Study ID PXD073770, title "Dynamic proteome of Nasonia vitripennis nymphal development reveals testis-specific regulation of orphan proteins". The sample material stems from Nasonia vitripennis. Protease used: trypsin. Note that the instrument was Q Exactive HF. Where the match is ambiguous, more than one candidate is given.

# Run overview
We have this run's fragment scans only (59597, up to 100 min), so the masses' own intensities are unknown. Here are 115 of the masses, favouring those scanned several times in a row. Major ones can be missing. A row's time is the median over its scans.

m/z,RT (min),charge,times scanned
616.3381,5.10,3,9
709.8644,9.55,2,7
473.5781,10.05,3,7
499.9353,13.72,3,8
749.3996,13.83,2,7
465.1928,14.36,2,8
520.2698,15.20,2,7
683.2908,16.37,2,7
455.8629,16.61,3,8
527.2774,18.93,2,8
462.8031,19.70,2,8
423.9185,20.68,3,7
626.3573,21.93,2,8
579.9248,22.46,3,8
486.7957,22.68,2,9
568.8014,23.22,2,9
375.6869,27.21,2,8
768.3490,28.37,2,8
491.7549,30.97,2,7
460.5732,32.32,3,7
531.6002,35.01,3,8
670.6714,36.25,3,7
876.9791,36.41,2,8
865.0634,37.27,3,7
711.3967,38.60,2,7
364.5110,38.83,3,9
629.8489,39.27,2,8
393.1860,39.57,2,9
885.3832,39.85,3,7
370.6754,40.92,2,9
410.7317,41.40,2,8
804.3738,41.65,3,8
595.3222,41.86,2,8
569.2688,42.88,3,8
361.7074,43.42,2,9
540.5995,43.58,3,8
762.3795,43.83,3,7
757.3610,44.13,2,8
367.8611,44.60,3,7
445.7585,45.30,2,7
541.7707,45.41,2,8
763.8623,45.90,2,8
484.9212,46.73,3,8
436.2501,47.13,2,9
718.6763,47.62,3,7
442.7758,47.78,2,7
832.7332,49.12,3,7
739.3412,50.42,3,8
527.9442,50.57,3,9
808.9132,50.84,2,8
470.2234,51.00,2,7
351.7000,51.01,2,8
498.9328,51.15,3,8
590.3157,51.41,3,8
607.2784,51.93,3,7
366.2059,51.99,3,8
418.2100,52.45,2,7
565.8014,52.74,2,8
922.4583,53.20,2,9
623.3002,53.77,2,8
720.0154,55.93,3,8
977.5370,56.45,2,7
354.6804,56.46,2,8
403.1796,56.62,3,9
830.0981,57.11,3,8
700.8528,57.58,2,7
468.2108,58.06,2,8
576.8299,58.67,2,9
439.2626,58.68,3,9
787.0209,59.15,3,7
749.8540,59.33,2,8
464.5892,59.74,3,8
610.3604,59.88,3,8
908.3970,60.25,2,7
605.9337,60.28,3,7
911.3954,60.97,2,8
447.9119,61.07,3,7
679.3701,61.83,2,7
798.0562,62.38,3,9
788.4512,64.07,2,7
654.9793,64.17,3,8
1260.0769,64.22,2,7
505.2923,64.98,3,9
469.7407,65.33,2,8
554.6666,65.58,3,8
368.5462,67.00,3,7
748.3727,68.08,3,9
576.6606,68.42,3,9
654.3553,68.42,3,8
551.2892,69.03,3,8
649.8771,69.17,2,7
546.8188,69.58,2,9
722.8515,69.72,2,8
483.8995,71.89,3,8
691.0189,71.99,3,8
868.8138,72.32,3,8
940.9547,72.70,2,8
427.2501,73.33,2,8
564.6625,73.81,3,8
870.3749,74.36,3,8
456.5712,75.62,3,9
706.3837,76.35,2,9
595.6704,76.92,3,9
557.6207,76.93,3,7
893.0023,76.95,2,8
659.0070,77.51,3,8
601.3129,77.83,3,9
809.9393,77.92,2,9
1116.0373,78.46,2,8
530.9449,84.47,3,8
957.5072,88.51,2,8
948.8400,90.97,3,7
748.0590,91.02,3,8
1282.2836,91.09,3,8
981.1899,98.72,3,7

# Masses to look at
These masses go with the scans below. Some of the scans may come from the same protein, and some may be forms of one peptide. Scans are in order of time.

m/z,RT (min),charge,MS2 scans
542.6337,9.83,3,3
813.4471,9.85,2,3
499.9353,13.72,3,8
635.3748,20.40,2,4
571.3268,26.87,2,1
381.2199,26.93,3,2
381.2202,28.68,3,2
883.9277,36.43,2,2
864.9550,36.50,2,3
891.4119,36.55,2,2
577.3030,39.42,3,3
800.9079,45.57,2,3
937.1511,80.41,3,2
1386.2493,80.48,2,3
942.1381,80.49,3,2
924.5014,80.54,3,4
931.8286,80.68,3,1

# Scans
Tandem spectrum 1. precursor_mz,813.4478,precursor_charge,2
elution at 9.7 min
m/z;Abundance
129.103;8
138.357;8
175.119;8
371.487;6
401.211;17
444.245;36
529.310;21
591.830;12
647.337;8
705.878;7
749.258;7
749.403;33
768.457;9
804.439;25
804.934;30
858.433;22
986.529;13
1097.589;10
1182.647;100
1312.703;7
Proposed peptide: KSVEPVKAEEKPER (99%)
Source protein: Uncharacterized protein (A0A7M7IMA8)
Fragment ions:
y1 +R 175.119
y3 +PE 401.211
y4 +K 529.310
y7 +AEE 858.433
y8 +K 986.529
y10 +PV 1182.647
y10²⁺ 591.830
y12²⁺ +VE 705.878
y13²⁺ +S 749.403
b4 444.245
b7 +PVK 768.457
b10 +AEE 1097.589
y11-H2O²⁺ 647.337
parent-H2O²⁺ 804.439
parent-NH3²⁺ 804.934

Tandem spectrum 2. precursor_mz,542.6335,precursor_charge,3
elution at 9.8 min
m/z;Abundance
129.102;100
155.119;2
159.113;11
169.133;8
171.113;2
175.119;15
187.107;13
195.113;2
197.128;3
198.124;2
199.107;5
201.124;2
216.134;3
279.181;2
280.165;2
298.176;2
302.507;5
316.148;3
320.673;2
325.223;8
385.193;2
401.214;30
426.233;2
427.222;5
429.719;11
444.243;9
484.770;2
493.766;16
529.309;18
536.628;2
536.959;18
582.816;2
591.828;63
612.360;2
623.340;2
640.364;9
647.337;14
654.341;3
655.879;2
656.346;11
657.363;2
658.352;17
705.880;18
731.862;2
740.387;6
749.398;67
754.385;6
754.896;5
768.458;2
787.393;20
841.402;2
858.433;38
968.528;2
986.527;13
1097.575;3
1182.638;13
The same neutral mass as scan 1, at another charge and at about the same time. The peaks in common include scan 1's y3, y4, y7, y8, y10, y10²⁺, y12²⁺ and y13²⁺.
Proposed peptide: KSVEPVKAEEKPER (99%)
Source protein: Uncharacterized protein (A0A7M7IMA8)
Fragment ions:
y1 +R 175.119
y3 +PE 401.214
y4 +K 529.309
y5 +E 658.352
y6 +E 787.393
y7 +A 858.433
y7²⁺ 429.719
y8 +K 986.527
y8²⁺ 493.766
y10 +PV 1182.638
y10²⁺ 591.828
y11²⁺ +E 656.346
y12²⁺ +V 705.880
y13²⁺ +S 749.398
b2 +KS 216.134
b4 +VE 444.243
b6 +PV 640.364
b7 +K 768.458
b9 +AE 968.528
b9²⁺ 484.770
b10 +E 1097.575
y5-H2O²⁺ 320.673
y6-H2O²⁺ 385.193
y7-NH3 841.402
y10-H2O²⁺ 582.816
y11-H2O²⁺ 647.337
y13-H2O²⁺ 740.387
b2-H2O 198.124
b2-NH3 199.107
b3-NH3 298.176
b4-H2O 426.233
b4-NH3 427.222
b6-NH3 623.340
parent-H2O³⁺ 536.628
parent-NH3³⁺ 536.959
internal-SV-CO 159.113
internal-PV-CO 169.133
internal-SV 187.107
internal-PV 197.128
internal-SVE 316.148
internal-PVK 325.223
internal-PVKAEE 654.341

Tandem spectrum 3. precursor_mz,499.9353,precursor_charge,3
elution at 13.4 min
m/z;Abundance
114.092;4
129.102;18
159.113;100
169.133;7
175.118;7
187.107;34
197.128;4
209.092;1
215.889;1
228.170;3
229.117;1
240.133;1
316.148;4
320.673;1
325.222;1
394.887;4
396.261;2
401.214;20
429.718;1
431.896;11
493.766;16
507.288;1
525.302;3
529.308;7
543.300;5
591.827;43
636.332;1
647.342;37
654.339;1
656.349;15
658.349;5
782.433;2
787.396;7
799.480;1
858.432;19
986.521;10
Relative to scan 2, the neutral mass is about 128.09 Da lighter. Recurring here: scan 2's y5, y6, y7, y7²⁺, y8, y8²⁺, y10²⁺ and y11²⁺. Shifted by that mass: that scan's b4 to 316.148 (b3 here).
Proposed peptide: SVEPVKAEEKPER (99%)
Source protein: Uncharacterized protein (A0A7M7IMA8)
Fragment ions:
y1 +R 175.118
y3 +PE 401.214
y4 +K 529.308
y5 +E 658.349
y6 +E 787.396
y7 +A 858.432
y7²⁺ 429.718
y8 +K 986.521
y8²⁺ 493.766
y9²⁺ +V 543.300
y10²⁺ +P 591.827
y10³⁺ 394.887
y11²⁺ +E 656.349
b2 +SV 187.107
b3 +E 316.148
y5-H2O²⁺ 320.673
y11-H2O²⁺ 647.342
a2 159.113
internal-PV-CO 169.133
internal-PV 197.128
internal-VK 228.170
internal-VE 229.117
internal-PVK 325.222
internal-PVKA 396.261
internal-PVKAE 525.302

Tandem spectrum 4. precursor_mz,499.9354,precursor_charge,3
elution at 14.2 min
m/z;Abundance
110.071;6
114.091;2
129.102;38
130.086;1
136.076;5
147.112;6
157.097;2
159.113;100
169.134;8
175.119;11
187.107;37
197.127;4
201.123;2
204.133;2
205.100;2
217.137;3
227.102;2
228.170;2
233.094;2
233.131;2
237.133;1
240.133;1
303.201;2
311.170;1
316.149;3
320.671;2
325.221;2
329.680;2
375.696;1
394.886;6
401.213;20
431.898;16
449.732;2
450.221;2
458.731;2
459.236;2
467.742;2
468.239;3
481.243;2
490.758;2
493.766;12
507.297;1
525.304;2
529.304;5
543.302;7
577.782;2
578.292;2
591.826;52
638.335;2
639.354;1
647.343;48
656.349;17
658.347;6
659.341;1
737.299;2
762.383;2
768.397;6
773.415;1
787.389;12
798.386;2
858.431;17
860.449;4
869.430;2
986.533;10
Same precursor as scan 3. The peaks in common include scan 3's y6, y7, y8, y8²⁺, y9²⁺, y10²⁺, y10³⁺ and y11²⁺.
Proposed peptide: SVEPVKAEEKPER (99%)
Source protein: Uncharacterized protein (A0A7M7IMA8)
Fragment ions:
y1 +R 175.119
y3 +PE 401.213
y4 +K 529.304
y5 +E 658.347
y5²⁺ 329.680
y6 +E 787.389
y7 +A 858.431
y8 +K 986.533
y8²⁺ 493.766
y9²⁺ +V 543.302
y10²⁺ +P 591.826
y10³⁺ 394.886
y11²⁺ +E 656.349
b2 +SV 187.107
b3 +E 316.149
y5-H2O²⁺ 320.671
y11-H2O²⁺ 647.343
a2 159.113
internal-PV-CO 169.134
internal-PV 197.127
internal-EP 227.102
internal-VK 228.170
internal-PVK 325.221
internal-PVKAE 525.304

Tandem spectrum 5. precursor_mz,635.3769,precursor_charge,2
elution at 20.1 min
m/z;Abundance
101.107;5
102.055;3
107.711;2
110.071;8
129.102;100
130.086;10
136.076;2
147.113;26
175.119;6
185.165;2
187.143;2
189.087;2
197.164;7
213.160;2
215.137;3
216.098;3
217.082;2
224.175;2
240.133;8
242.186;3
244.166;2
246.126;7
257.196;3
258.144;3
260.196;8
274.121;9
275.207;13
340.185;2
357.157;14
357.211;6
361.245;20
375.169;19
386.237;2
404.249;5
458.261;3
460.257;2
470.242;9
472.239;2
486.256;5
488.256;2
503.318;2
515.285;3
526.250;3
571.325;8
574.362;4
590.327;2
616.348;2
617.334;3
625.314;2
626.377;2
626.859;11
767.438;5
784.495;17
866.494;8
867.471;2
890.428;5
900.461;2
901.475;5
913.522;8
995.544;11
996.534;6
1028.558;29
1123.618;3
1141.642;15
Proposed peptide: KIDEPIAVEKK (99%)
Source protein: Uncharacterized protein (A0A7M7IMA8)
Fragment ions:
y1 +K 147.113
y2 +K 275.207
y3 +E 404.249
y4 +V 503.318
y5 +A 574.362
y7 +PI 784.495
y8 +E 913.522
y9 +D 1028.558
y10 +I 1141.642
y10²⁺ 571.325
b2 +KI 242.186
b3 +D 357.211
b4 +E 486.256
b7 +PIA 767.438
b8 +V 866.494
b9 +E 995.544
b10 +K 1123.618
y1-H2O 129.102
y1-NH3 130.086
y2-H2O 257.196
y3-H2O 386.237
b2-H2O 224.175
b3-NH3 340.185
a1 101.107
a4 458.261
parent-H2O²⁺ 626.377
parent-NH3²⁺ 626.859
internal-EK-H2O 240.133
internal-EK 258.144
imm E 102.055

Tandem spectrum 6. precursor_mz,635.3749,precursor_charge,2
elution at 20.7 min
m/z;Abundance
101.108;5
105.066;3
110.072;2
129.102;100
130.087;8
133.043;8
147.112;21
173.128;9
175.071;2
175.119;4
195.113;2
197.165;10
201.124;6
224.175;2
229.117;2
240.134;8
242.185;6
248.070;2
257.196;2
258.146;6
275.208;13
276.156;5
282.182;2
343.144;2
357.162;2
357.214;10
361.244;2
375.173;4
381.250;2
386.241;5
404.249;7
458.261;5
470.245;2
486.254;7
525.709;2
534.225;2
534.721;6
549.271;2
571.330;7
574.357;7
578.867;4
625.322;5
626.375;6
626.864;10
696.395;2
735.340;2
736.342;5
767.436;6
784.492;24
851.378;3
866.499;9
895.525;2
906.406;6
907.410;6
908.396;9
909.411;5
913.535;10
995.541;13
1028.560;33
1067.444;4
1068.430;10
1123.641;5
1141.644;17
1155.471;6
The same precursor as scan 5. Shared peaks include that scan's y2, y3, y5, y7, y8, y9, y10 and y10²⁺.
Proposed peptide: KIDEPIAVEKK (99%)
Source protein: Uncharacterized protein (A0A7M7IMA8)
Fragment ions:
y1 +K 147.112
y2 +K 275.208
y3 +E 404.249
y5 +AV 574.357
y7 +PI 784.492
y8 +E 913.535
y9 +D 1028.560
y10 +I 1141.644
y10²⁺ 571.330
b2 +KI 242.185
b3 +D 357.214
b4 +E 486.254
b6 +PI 696.395
b7 +A 767.436
b8 +V 866.499
b9 +E 995.541
b10 +K 1123.641
y1-H2O 129.102
y1-NH3 130.087
y2-H2O 257.196
y3-H2O 386.241
y8-H2O 895.525
b2-H2O 224.175
a1 101.108
a4 458.261
parent-H2O²⁺ 626.375
parent-NH3²⁺ 626.864
internal-ID-CO 201.124
internal-ID 229.117
internal-EK-H2O 240.134
internal-EK 258.146
internal-PIA 282.182
internal-PIAV 381.250

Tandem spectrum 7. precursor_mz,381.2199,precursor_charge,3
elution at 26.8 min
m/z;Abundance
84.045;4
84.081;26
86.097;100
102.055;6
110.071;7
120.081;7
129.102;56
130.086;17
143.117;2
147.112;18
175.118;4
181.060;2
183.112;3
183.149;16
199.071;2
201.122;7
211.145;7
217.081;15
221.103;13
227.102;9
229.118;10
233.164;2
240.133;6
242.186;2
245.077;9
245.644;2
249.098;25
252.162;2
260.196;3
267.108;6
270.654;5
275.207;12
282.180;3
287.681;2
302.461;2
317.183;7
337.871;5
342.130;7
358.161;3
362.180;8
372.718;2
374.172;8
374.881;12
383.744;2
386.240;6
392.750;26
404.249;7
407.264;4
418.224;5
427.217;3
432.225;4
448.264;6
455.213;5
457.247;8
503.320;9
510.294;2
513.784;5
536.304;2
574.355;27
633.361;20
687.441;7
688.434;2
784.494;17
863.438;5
Compared with scan 6, this peptide measures about 128.10 Da lighter. Shared peaks include scan 6's y1, y2, y3, y5 and y7. Shifted by that mass: scan 6's b3 to 229.118 (b2 here), b4 to 358.161 (b3 here).
Proposed peptide: IDEPIAVEKK (99%)
Source protein: Uncharacterized protein (A0A7M7IMA8)
Fragment ions:
y1 +K 147.112
y2 +K 275.207
y3 +E 404.249
y4 +V 503.320
y4²⁺ 252.162
y5 +A 574.355
y5²⁺ 287.681
y6 +I 687.441
y7 +P 784.494
y7²⁺ 392.750
b2 +ID 229.118
b3 +E 358.161
b4 +P 455.213
y1-H2O 129.102
y1-NH3 130.086
y3-H2O 386.240
y7-H2O²⁺ 383.744
y8-H2O²⁺ 448.264
a2 201.122
a4 427.217
internal-PI-CO 183.149
internal-PI 211.145
internal-DE-CO 217.081
internal-EP 227.102
internal-DE 245.077
internal-PIA 282.180
internal-DEP 342.130
internal-PIAVE 510.294
imm E-H2O 84.045
imm K-NH3 84.081
imm L/I 86.097
imm E 102.055

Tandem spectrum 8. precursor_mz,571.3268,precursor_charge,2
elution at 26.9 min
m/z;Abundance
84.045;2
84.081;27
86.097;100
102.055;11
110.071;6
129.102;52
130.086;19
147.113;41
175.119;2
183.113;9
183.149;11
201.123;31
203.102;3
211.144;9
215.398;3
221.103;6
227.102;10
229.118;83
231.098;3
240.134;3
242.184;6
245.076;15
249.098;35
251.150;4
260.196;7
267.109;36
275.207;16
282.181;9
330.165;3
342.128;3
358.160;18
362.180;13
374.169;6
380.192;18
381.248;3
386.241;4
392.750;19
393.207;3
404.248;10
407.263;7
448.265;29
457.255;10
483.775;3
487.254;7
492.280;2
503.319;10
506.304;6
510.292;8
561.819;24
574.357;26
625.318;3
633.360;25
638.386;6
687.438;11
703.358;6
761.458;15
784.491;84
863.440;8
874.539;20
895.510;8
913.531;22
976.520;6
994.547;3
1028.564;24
The same neutral mass as scan 7, in a different charge state and at about the same time. Shared peaks include that scan's y1, y2, y3, y4, y5, y6, y7 and y7²⁺.
Proposed peptide: IDEPIAVEKK (99%)
Source protein: Uncharacterized protein (A0A7M7IMA8)
Fragment ions:
y1 +K 147.113
y2 +K 275.207
y3 +E 404.248
y4 +V 503.319
y5 +A 574.357
y6 +I 687.438
y7 +P 784.491
y7²⁺ 392.750
y8 +E 913.531
y9 +D 1028.564
b2 +ID 229.118
b3 +E 358.160
y1-H2O 129.102
y1-NH3 130.086
y3-H2O 386.241
y8-H2O²⁺ 448.265
a2 201.123
a3 330.165
internal-PI-CO 183.149
internal-PI 211.144
internal-EP 227.102
internal-DE 245.076
internal-PIA 282.181
internal-DEP 342.128
internal-PIAV 381.248
internal-PIAVE 510.292
internal-PIAVEK 638.386
imm E-H2O 84.045
imm K-NH3 84.081
imm L/I 86.097
imm E 102.055

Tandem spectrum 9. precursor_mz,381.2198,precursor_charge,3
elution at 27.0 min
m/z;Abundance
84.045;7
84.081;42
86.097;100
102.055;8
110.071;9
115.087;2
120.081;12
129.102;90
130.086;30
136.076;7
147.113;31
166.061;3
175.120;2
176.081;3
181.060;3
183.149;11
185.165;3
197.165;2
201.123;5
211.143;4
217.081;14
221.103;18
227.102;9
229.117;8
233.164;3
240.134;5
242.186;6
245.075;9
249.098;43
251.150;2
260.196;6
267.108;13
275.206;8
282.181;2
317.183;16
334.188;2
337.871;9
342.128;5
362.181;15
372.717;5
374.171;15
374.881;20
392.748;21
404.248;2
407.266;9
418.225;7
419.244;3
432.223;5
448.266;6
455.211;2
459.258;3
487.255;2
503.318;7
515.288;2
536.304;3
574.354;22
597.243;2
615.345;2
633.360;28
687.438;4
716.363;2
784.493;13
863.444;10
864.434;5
Same precursor as scan 7 and at about the same time. Shared peaks include that scan's y1, y2, y3, y4, y5, y6, y7 and y7²⁺.
Proposed peptide: IDEPIAVEKK (99%)
Source protein: Uncharacterized protein (A0A7M7IMA8)
Fragment ions:
y1 +K 147.113
y2 +K 275.206
y3 +E 404.248
y4 +V 503.318
y5 +A 574.354
y6 +I 687.438
y7 +P 784.493
y7²⁺ 392.748
b2 +ID 229.117
b4 +EP 455.211
y1-H2O 129.102
y1-NH3 130.086
y8-H2O²⁺ 448.266
a2 201.123
internal-PIA 282.181
internal-DEP 342.128
imm E-H2O 84.045
imm K-NH3 84.081
imm L/I 86.097
imm E 102.055

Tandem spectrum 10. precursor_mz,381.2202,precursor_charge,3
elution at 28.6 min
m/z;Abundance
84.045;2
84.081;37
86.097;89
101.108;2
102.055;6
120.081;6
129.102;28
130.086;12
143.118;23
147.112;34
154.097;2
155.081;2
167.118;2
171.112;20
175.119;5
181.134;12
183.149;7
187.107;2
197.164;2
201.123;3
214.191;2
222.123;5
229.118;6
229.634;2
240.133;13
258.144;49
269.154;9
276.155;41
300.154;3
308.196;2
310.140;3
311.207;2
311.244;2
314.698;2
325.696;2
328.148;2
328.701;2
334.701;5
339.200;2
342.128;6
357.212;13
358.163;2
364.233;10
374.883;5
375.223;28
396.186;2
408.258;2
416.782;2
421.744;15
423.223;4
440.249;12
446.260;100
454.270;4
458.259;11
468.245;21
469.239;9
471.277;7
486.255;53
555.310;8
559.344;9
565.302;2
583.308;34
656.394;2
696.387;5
Against scan 6, this peptide measures about 128.10 Da lighter. Shared peaks include scan 6's b3, b4, b6 and y1. Shifted by that mass: that scan's y3 to 276.155 (y2 here), y5 to 446.260 (y4 here), y7 to 656.394 (y6 here).
Proposed peptide: KIDEPIAVEK (99%)
Source protein: Uncharacterized protein (A0A7M7IMA8)
Fragment ions:
y1 +K 147.112
y2 +E 276.155
y3 +V 375.223
y4 +A 446.260
y5 +I 559.344
y6 +P 656.394
y6²⁺ 328.701
b3 +KID 357.212
b4 +E 486.255
b5 +P 583.308
b6 +I 696.387
y1-H2O 129.102
y1-NH3 130.086
y2-H2O 258.144
b3-H2O 339.200
b4-H2O 468.245
b5-H2O 565.302
a1 101.108
a2 214.191
a4 458.259
a5 555.310
internal-AV-CO 143.118
internal-AV 171.112
internal-ID-CO 201.123
internal-ID 229.118
internal-AVE 300.154
internal-DEP 342.128
internal-IDE 358.163
imm E-H2O 84.045
imm K-NH3 84.081
imm L/I 86.097
imm E 102.055

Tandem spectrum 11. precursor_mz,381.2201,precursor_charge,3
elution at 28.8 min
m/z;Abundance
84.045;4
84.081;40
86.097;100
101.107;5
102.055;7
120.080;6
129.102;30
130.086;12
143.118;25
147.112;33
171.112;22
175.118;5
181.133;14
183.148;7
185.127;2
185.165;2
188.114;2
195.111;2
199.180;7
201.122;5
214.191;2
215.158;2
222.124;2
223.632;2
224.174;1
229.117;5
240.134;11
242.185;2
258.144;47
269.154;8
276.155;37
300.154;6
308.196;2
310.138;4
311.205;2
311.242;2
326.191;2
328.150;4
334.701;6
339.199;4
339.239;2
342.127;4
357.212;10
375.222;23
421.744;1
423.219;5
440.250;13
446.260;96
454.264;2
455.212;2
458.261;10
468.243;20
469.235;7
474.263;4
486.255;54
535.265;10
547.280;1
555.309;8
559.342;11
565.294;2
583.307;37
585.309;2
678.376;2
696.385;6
Same precursor as scan 10 and at about the same time. Recurring here: that scan's b4, b5, b6, y1, y2, y3, y4 and y5.
Proposed peptide: KIDEPIAVEK (99%)
Source protein: Uncharacterized protein (A0A7M7IMA8)
Fragment ions:
y1 +K 147.112
y2 +E 276.155
y3 +V 375.222
y3²⁺ 188.114
y4 +A 446.260
y4²⁺ 223.632
y5 +I 559.342
b2 +KI 242.185
b3 +D 357.212
b4 +E 486.255
b5 +P 583.307
b6 +I 696.385
y1-H2O 129.102
y1-NH3 130.086
y2-H2O 258.144
b2-H2O 224.174
b3-H2O 339.199
b4-H2O 468.243
b5-H2O 565.294
b6-H2O 678.376
a1 101.107
a2 214.191
a4 458.261
a5 555.309
internal-AV-CO 143.118
internal-AV 171.112
internal-IA 185.127
internal-ID-CO 201.122
internal-ID 229.117
internal-AVE 300.154
internal-DEP 342.127
internal-IDEP 455.212
imm E-H2O 84.045
imm K-NH3 84.081
imm L/I 86.097
imm E 102.055

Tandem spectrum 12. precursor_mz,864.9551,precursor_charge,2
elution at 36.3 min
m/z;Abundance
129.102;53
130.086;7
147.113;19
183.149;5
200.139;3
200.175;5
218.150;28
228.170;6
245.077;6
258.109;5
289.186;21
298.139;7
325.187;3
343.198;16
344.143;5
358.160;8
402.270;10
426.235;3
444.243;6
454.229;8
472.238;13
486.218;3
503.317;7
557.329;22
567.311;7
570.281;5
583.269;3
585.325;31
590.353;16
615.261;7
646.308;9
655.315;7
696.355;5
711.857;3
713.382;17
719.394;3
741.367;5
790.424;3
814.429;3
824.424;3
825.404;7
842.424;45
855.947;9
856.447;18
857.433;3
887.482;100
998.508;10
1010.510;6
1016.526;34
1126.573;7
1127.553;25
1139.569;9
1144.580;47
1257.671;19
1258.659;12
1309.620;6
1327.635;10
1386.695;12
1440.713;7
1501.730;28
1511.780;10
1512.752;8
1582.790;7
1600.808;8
Proposed peptide: KVDEIQEPAESTLAAK (99%)
Source protein: Uncharacterized protein (A0A7M7IMA8)
Fragment ions:
y1 +K 147.113
y2 +A 218.150
y3 +A 289.186
y4 +L 402.270
y5 +T 503.317
y6 +S 590.353
y7 +E 719.394
y8 +A 790.424
y9 +P 887.482
y9²⁺ 444.243
y10 +E 1016.526
y11 +Q 1144.580
y12 +I 1257.671
y13 +E 1386.695
y14 +D 1501.730
y15 +V 1600.808
b2 +KV 228.170
b3 +D 343.198
b4 +E 472.238
b5 +I 585.325
b6 +Q 713.382
b7 +E 842.424
b9 +PA 1010.510
b10 +E 1139.569
b10²⁺ 570.281
b12 +ST 1327.635
b13 +L 1440.713
b14 +A 1511.780
b15 +A 1582.790
y1-H2O 129.102
y1-NH3 130.086
y2-H2O 200.139
y10-H2O 998.508
y11-H2O 1126.573
y11-NH3 1127.553
b3-H2O 325.187
b4-H2O 454.229
b5-H2O 567.311
b6-NH3 696.355
b7-H2O 824.424
b7-NH3 825.404
b12-H2O 1309.620
b12-H2O²⁺ 655.315
b13-H2O²⁺ 711.857
a2 200.175
a5 557.329
a7 814.429
parent-H2O²⁺ 855.947
parent-NH3²⁺ 856.447
internal-DE 245.077
internal-QE 258.109
internal-EPA 298.139
internal-VDE 344.143
internal-DEI 358.160
internal-DEIQ 486.218

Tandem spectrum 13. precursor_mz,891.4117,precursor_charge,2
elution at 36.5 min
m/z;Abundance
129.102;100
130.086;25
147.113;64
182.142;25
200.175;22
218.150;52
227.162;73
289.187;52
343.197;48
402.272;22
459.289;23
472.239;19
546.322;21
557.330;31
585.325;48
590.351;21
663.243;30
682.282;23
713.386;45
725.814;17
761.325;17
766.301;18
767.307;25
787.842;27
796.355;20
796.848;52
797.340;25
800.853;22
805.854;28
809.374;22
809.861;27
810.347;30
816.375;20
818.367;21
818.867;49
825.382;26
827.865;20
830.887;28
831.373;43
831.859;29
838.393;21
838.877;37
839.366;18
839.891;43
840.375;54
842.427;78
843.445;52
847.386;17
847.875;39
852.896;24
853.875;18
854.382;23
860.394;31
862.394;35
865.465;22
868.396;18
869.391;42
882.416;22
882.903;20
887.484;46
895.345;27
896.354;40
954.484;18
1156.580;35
Compared with scan 12, this peptide measures about 52.91 Da heavier. Shared peaks include that scan's b5, b6, y1, y2, y3, y4, y6 and y9. Moved by the same mass: scan 12's b7 to 895.345.
Proposed peptide: KVDEIQEPAESTLAAK with an iron(III) ion in place of three protons (+52.911 Da); the site is not settled (90%)
Source protein: Uncharacterized protein (A0A7M7IMA8)
Fragment ions:
y1 +K 147.113
y2 +A 218.150
y3 +A 289.187
y4 +L 402.272
y6 +ST 590.351
y9 +PAE 887.484
b3 +KVD 343.197
b4 +E 472.239
b5 +I 585.325
b6 +Q 713.386
b7 +E[+52.9115] 895.345
y1-H2O 129.102
y1-NH3 130.086
a2 200.175
a5 557.330
parent-NH3²⁺ 882.903

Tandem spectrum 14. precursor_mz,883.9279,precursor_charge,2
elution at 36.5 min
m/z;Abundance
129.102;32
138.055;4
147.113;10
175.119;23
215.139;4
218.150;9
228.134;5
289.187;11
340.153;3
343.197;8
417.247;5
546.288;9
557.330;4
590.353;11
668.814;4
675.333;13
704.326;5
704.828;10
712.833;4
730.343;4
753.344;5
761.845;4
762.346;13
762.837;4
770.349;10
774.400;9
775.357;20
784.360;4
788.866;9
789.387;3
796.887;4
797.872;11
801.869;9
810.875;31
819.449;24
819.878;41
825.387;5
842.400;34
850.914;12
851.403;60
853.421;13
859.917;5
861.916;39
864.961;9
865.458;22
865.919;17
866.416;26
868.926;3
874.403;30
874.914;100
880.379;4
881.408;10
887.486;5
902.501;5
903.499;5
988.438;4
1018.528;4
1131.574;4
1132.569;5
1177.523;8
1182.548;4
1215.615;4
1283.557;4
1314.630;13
Compared with scan 12, this peptide measures about 37.95 Da heavier. Shared peaks include that scan's b3, y1, y2, y3, y6 and y9. Shifted by that mass: that scan's b7 to 880.379, b10 to 1177.523, y11 to 1182.548.
Proposed peptide: KVDEIQEPAESTLAAK with a calcium ion in place of two protons (+37.947 Da); the site is not settled (90%)
Source protein: Uncharacterized protein (A0A7M7IMA8)
Fragment ions:
y1 +K 147.113
y2 +A 218.150
y3 +A 289.187
y6 +STL 590.353
y9 +PAE 887.486
y11 +QE[+37.9469] 1182.548
y13²⁺ +EI 712.833
y14²⁺ +D 770.349
y15²⁺ +V 819.878
b3 +KVD 343.197
b7 880.379
b10 +PAE 1177.523
b14²⁺ 775.357
b15²⁺ +A 810.875
y1-H2O 129.102
y13-NH3²⁺ 704.326
y14-NH3²⁺ 761.845
b15-H2O²⁺ 801.869
parent-H2O²⁺ 874.914

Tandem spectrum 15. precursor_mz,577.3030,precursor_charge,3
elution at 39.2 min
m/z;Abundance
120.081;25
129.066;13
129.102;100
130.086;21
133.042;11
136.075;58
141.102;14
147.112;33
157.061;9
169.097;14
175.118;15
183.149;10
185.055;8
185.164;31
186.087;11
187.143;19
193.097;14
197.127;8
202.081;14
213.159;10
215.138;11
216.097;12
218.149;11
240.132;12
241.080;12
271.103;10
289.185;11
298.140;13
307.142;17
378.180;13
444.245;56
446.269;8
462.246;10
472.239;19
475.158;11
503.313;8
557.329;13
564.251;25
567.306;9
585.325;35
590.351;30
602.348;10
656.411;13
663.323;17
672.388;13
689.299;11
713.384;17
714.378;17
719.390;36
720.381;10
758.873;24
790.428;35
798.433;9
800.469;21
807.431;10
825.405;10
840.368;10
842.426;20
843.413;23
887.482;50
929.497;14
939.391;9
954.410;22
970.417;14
Proposed peptide: KVDEIQEPAESTLAAK selected as M+1 (90%)
Source protein: Uncharacterized protein (A0A7M7IMA8)
Fragment ions:
y1 +K 147.112
y2 +A 218.149
y3 +A 289.185
y5 +TL 503.313
y6 +S 590.351
y7 +E 719.390
y8 +A 790.428
y9 +P 887.482
y9²⁺ 444.245
b4 472.239
b5 +I 585.325
b6 +Q 713.384
b7 +E 842.426
y1-H2O 129.102
y1-NH3 130.086
b5-H2O 567.306
b7-NH3 825.405
a5 557.329
internal-EPA 298.140

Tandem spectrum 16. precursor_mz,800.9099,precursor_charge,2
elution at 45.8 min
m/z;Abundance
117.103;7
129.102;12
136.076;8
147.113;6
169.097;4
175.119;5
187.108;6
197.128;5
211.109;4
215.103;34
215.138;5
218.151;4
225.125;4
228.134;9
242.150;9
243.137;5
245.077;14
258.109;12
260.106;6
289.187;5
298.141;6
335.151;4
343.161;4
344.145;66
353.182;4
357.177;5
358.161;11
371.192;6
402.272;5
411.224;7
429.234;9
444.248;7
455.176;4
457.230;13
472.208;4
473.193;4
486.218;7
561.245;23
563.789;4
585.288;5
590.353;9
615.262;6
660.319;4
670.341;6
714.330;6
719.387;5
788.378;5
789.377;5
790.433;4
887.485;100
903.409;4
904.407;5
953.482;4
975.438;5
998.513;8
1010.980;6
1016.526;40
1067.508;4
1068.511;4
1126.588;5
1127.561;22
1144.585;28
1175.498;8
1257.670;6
Against scan 12, this peptide measures about 128.09 Da lighter. The peaks in common include scan 12's y6, y7, y8, y9, y9²⁺, y10, y11 and y12. Shifted by that mass: that scan's b3 to 215.103 (b2 here), b4 to 344.145 (b3 here), b5 to 457.230 (b4 here), b6 to 585.288 (b5 here), b7 to 714.330 (b6 here).
Proposed peptide: VDEIQEPAESTLAAK (99%)
Source protein: Uncharacterized protein (A0A7M7IMA8)
Fragment ions:
y1 +K 147.113
y2 +A 218.151
y3 +A 289.187
y4 +L 402.272
y6 +ST 590.353
y7 +E 719.387
y8 +A 790.433
y9 +P 887.485
y9²⁺ 444.248
y10 +E 1016.526
y11 +Q 1144.585
y12 +I 1257.670
b2 +VD 215.103
b3 +E 344.145
b4 +I 457.230
b5 +Q 585.288
b6 +E 714.330
y1-H2O 129.102
y10-H2O 998.513
y11-NH3 1127.561
y11-H2O²⁺ 563.789
a2 187.108
a4 429.234
internal-PA 169.097
internal-TL-H2O 197.128
internal-TL 215.138
internal-IQ 242.150
internal-DE 245.077
internal-QE 258.109
internal-EPA 298.141
internal-EIQ-H2O 353.182
internal-DEI 358.161
internal-EIQ 371.192
internal-DEIQ 486.218

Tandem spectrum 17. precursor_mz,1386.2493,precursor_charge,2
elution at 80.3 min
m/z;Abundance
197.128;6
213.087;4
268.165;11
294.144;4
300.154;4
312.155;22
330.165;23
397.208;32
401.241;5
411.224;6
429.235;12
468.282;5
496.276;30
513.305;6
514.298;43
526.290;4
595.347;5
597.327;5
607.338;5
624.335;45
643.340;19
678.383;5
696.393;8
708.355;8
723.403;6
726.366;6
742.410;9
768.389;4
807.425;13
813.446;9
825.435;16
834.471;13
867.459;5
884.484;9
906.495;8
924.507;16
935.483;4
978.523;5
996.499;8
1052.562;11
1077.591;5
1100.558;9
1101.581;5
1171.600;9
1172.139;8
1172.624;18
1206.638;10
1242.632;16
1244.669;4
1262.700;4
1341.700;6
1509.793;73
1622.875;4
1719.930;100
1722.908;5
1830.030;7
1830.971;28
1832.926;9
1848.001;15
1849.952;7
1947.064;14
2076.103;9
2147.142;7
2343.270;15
Proposed peptide: ETVVPVAEVQPIPAVAASEAAVEPAQAK (99%)
Source protein: Uncharacterized protein (A0A7M7IMA8)
Fragment ions:
y5 514.298
y6 +E 643.340
y7 +V 742.410
y8 +A 813.446
y9 +A 884.484
y11 +SE 1100.558
y12 +A 1171.600
y13 +A 1242.632
y14 +V 1341.700
y16 +PA 1509.793
y17 +I 1622.875
y18 +P 1719.930
y19 +Q 1848.001
y20 +V 1947.064
y21 +E 2076.103
y22 +A 2147.142
y24 +PV 2343.270
y24²⁺ 1172.139
b3 +ETV 330.165
b4 +V 429.235
b5 +P 526.290
b7 +VA 696.393
b8 +E 825.435
b9 +V 924.507
b10 +Q 1052.562
b12 +PI 1262.700
y9-NH3 867.459
y10-NH3 996.499
y19-NH3 1830.971
b2-H2O 213.087
b3-H2O 312.155
b4-H2O 411.224
b7-H2O 678.383
b8-H2O 807.425
b9-H2O 906.495
a4 401.241
internal-VP 197.128
internal-PVA 268.165
internal-VAE 300.154
internal-PVAE 397.208
internal-PVAEV 496.276
internal-PVAEVQ 624.335

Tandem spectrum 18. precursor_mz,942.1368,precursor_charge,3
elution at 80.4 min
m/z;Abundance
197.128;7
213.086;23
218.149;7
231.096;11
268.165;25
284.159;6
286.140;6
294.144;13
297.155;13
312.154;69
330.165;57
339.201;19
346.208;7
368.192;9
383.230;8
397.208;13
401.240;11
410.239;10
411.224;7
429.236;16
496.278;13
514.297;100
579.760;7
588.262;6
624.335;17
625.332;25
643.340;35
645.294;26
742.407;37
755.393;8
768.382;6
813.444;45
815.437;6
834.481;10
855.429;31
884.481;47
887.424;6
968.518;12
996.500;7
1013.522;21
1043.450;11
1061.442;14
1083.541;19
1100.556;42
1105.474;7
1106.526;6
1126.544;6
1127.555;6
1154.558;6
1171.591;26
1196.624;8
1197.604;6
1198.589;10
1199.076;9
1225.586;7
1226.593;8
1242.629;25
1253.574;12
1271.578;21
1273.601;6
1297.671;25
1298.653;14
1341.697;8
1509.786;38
Against scan 17, this peptide measures about 52.90 Da heavier. Recurring here: that scan's y7, y8, y9, y11, y12, y13, y14 and y16. Shifted by that mass, divided by the ion's charge: that scan's b10 to 1105.474, y24²⁺ to 1198.589.
Proposed peptide: ETVVPVAEVQPIPAVAASEAAVEPAQAK and an iron(III) ion in place of three protons (+52.911 Da), position not fixed by the fragments (90%)
Source protein: Uncharacterized protein (A0A7M7IMA8)
Fragment ions:
y2 +AK 218.149
y3 +Q 346.208
y5 +PA 514.297
y6 +E 643.340
y7 +V 742.407
y8 +A 813.444
y9 +A 884.481
y10 +E 1013.522
y11 +S 1100.556
y12 +A 1171.591
y13 +A 1242.629
y14 +V 1341.697
y16 +PA 1509.786
y16²⁺ 755.393
y24²⁺ 1198.589
b2 +ET 231.096
b3 +V 330.165
b4 +V 429.236
b10 1105.474
y6-H2O 625.332
y10-NH3 996.500
y12-NH3 1154.558
b2-H2O 213.086
b3-H2O 312.154
b4-H2O 411.224
a4 401.240
internal-VP 197.128
internal-PVA 268.165
internal-PAQ 297.155
internal-QPI 339.201
internal-PAQA 368.192
internal-AVEP 397.208
internal-PAVAA 410.239

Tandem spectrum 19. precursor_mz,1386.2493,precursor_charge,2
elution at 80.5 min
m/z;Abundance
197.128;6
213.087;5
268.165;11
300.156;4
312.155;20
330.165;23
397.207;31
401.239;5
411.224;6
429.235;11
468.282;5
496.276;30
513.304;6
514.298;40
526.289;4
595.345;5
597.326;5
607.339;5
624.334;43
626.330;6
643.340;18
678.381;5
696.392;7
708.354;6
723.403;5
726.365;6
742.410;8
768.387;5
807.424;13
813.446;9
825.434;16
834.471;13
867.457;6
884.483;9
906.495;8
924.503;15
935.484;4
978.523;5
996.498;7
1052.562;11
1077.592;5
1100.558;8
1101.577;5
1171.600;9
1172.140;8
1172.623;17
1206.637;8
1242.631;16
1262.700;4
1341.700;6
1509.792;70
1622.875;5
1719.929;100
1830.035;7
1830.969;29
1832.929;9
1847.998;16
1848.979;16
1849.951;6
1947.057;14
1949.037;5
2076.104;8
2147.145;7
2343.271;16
Same precursor as scan 17 and at about the same time. Shared peaks include that scan's y17, y18, y19, y20, y21, y22, y24 and y24²⁺.
Proposed peptide: ETVVPVAEVQPIPAVAASEAAVEPAQAK (99%)
Source protein: Uncharacterized protein (A0A7M7IMA8)
Fragment ions:
y5 514.298
y6 +E 643.340
y7 +V 742.410
y8 +A 813.446
y9 +A 884.483
y11 +SE 1100.558
y12 +A 1171.600
y13 +A 1242.631
y14 +V 1341.700
y16 +PA 1509.792
y17 +I 1622.875
y18 +P 1719.929
y19 +Q 1847.998
y20 +V 1947.057
y21 +E 2076.104
y22 +A 2147.145
y24 +PV 2343.271
y24²⁺ 1172.140
b3 +ETV 330.165
b4 +V 429.235
b5 +P 526.289
b7 +VA 696.392
b8 +E 825.434
b9 +V 924.503
b10 +Q 1052.562
b12 +PI 1262.700
y9-NH3 867.457
y10-NH3 996.498
y19-NH3 1830.969
b2-H2O 213.087
b3-H2O 312.155
b4-H2O 411.224
b6-H2O 607.339
b7-H2O 678.381
b8-H2O 807.424
b9-H2O 906.495
a4 401.239
internal-VP 197.128
internal-PVA 268.165
internal-VAE 300.156
internal-PVAE 397.207
internal-PVAEV 496.276
internal-PVAEVQ 624.334

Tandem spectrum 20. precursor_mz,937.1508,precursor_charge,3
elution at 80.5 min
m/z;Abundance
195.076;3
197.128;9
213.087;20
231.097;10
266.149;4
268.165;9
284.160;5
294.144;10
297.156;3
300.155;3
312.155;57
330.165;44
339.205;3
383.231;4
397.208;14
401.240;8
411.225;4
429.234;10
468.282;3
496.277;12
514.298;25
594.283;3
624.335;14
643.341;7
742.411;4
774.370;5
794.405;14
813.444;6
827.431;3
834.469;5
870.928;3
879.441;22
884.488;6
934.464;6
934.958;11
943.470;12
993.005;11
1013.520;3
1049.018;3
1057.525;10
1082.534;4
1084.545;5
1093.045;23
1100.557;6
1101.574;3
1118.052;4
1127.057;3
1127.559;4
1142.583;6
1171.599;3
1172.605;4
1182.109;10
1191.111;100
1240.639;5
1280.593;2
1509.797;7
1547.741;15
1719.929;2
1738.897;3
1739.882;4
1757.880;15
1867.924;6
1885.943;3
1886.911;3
Proposed peptide: unassigned

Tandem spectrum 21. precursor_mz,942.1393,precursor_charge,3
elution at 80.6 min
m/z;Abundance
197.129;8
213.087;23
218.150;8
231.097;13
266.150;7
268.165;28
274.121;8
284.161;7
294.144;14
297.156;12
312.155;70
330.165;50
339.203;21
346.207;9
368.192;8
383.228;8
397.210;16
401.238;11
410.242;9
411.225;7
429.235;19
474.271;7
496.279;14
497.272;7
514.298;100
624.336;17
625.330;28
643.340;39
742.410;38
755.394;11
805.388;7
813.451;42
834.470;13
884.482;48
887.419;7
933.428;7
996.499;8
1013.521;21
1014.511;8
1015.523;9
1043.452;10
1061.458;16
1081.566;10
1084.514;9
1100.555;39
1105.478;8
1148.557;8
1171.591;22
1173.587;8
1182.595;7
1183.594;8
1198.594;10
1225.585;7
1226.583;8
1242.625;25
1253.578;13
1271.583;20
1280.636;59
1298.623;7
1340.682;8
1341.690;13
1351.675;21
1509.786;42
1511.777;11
Same precursor as scan 18 and at about the same time. Shared peaks include scan 18's y10, y11, y12, y13, y14, y16, y16²⁺ and y24²⁺.
Proposed peptide: ETVVPVAEVQPIPAVAASEAAVEPAQAK with an iron(III) ion in place of three protons (+52.911 Da) (unlocalised) (90%)
Source protein: Uncharacterized protein (A0A7M7IMA8)
Fragment ions:
y2 +AK 218.150
y3 +Q 346.207
y5 +PA 514.298
y6 +E 643.340
y7 +V 742.410
y8 +A 813.451
y9 +A 884.482
y10 +E 1013.521
y11 +S 1100.555
y12 +A 1171.591
y13 +A 1242.625
y14 +V 1341.690
y16 +PA 1509.786
y16²⁺ 755.394
y24²⁺ 1198.594
b2 +ET 231.097
b3 +V 330.165
b4 +V 429.235
b10 1105.478
y5-NH3 497.272
y6-H2O 625.330
y10-NH3 996.499
y13-NH3 1225.585
b2-H2O 213.087
b3-H2O 312.155
b4-H2O 411.225
a4 401.238
internal-VP 197.129
internal-PVA 268.165
internal-PAQ 297.156
internal-QPI 339.203
internal-PAQA 368.192
internal-AVEP 397.210
internal-PAVAA 410.242
y13-NH3 13C 1226.583

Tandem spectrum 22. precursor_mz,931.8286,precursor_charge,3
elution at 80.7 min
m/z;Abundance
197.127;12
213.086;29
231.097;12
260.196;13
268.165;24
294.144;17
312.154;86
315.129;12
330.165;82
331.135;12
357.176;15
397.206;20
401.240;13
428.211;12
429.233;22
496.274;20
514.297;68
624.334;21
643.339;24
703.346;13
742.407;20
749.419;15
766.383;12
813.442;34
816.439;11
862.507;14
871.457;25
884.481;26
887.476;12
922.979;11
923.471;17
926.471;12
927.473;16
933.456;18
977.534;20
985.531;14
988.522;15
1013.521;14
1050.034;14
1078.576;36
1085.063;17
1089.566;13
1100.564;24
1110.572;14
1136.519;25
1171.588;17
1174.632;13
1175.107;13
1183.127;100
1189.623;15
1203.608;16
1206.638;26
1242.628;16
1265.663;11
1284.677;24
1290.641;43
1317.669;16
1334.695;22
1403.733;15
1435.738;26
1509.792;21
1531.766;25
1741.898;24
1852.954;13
Proposed peptide: not identified

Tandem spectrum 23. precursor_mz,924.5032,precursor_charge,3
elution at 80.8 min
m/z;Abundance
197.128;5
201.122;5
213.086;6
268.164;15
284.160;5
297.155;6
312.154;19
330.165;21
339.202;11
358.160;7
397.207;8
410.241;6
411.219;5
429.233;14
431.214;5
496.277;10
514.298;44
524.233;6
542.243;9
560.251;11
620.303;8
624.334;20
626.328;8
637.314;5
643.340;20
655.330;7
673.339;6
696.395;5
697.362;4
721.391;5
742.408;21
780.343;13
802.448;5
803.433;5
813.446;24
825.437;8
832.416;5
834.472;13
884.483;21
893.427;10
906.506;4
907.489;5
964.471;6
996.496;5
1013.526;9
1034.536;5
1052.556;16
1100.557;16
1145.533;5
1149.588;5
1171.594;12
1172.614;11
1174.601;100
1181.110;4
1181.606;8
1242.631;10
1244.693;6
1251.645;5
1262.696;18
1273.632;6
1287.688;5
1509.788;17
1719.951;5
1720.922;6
The same neutral mass as scan 17, in a different charge state. Shared peaks include that scan's y6, y7, y8, y9, y11, y12, y13 and y16.
Proposed peptide: ETVVPVAEVQPIPAVAASEAAVEPAQAK (99%)
Source protein: Uncharacterized protein (A0A7M7IMA8)
Fragment ions:
y5 514.298
y6 +E 643.340
y7 +V 742.408
y8 +A 813.446
y9 +A 884.483
y10 +E 1013.526
y11 +S 1100.557
y12 +A 1171.594
y13 +A 1242.631
y16 +PAV 1509.788
b3 +ETV 330.165
b4 +V 429.233
b7 +PVA 696.395
b8 +E 825.437
b10 +VQ 1052.556
b12 +PI 1262.696
y2-NH3 201.122
y10-NH3 996.496
y17-NH3²⁺ 803.433
b2-H2O 213.086
b3-H2O 312.154
b4-H2O 411.219
b12-H2O 1244.693
internal-VP 197.128
internal-PVA 268.164
internal-PAQ 297.155
internal-QPI 339.202
internal-PVAE 397.207
internal-PAVAA 410.241
internal-PVAEV 496.277
internal-PVAEVQ 624.334

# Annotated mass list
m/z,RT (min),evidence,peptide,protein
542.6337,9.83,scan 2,KSVEPVKAEEKPER,Uncharacterized protein (A0A7M7IMA8)
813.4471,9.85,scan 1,KSVEPVKAEEKPER,Uncharacterized protein (A0A7M7IMA8)
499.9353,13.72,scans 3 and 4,SVEPVKAEEKPER,Uncharacterized protein (A0A7M7IMA8)
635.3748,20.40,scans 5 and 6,KIDEPIAVEKK,Uncharacterized protein (A0A7M7IMA8)
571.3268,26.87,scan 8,IDEPIAVEKK,Uncharacterized protein (A0A7M7IMA8)
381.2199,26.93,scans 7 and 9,IDEPIAVEKK,Uncharacterized protein (A0A7M7IMA8)
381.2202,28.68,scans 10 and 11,KIDEPIAVEK,Uncharacterized protein (A0A7M7IMA8)
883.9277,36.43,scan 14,"KVDEIQEPAESTLAAK, carrying a calcium ion in place of two protons (+37.947 Da) at an undetermined site",Uncharacterized protein (A0A7M7IMA8)
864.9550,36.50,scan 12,KVDEIQEPAESTLAAK,Uncharacterized protein (A0A7M7IMA8)
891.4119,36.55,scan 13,"KVDEIQEPAESTLAAK plus an iron(III) ion in place of three protons (+52.911 Da), site not determined",Uncharacterized protein (A0A7M7IMA8)
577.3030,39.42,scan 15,KVDEIQEPAESTLAAK selected as M+1,Uncharacterized protein (A0A7M7IMA8)
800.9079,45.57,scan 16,VDEIQEPAESTLAAK,Uncharacterized protein (A0A7M7IMA8)
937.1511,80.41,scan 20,no label,-
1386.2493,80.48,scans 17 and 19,ETVVPVAEVQPIPAVAASEAAVEPAQAK,Uncharacterized protein (A0A7M7IMA8)
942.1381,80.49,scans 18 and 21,"ETVVPVAEVQPIPAVAASEAAVEPAQAK plus an iron(III) ion in place of three protons (+52.911 Da), site not determined",Uncharacterized protein (A0A7M7IMA8)
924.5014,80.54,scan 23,ETVVPVAEVQPIPAVAASEAAVEPAQAK,Uncharacterized protein (A0A7M7IMA8)
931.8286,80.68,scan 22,no label,-

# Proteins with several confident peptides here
- Scans 1, 2, 3, 4, 5, 6, 7, 8, 9, 10, 11, 12, 13, 14, 15, 16, 17, 18, 19, 21 and 23: 8 peptides of Uncharacterized protein (A0A7M7IMA8). These scans cover residues 146-213 of its 524 residues.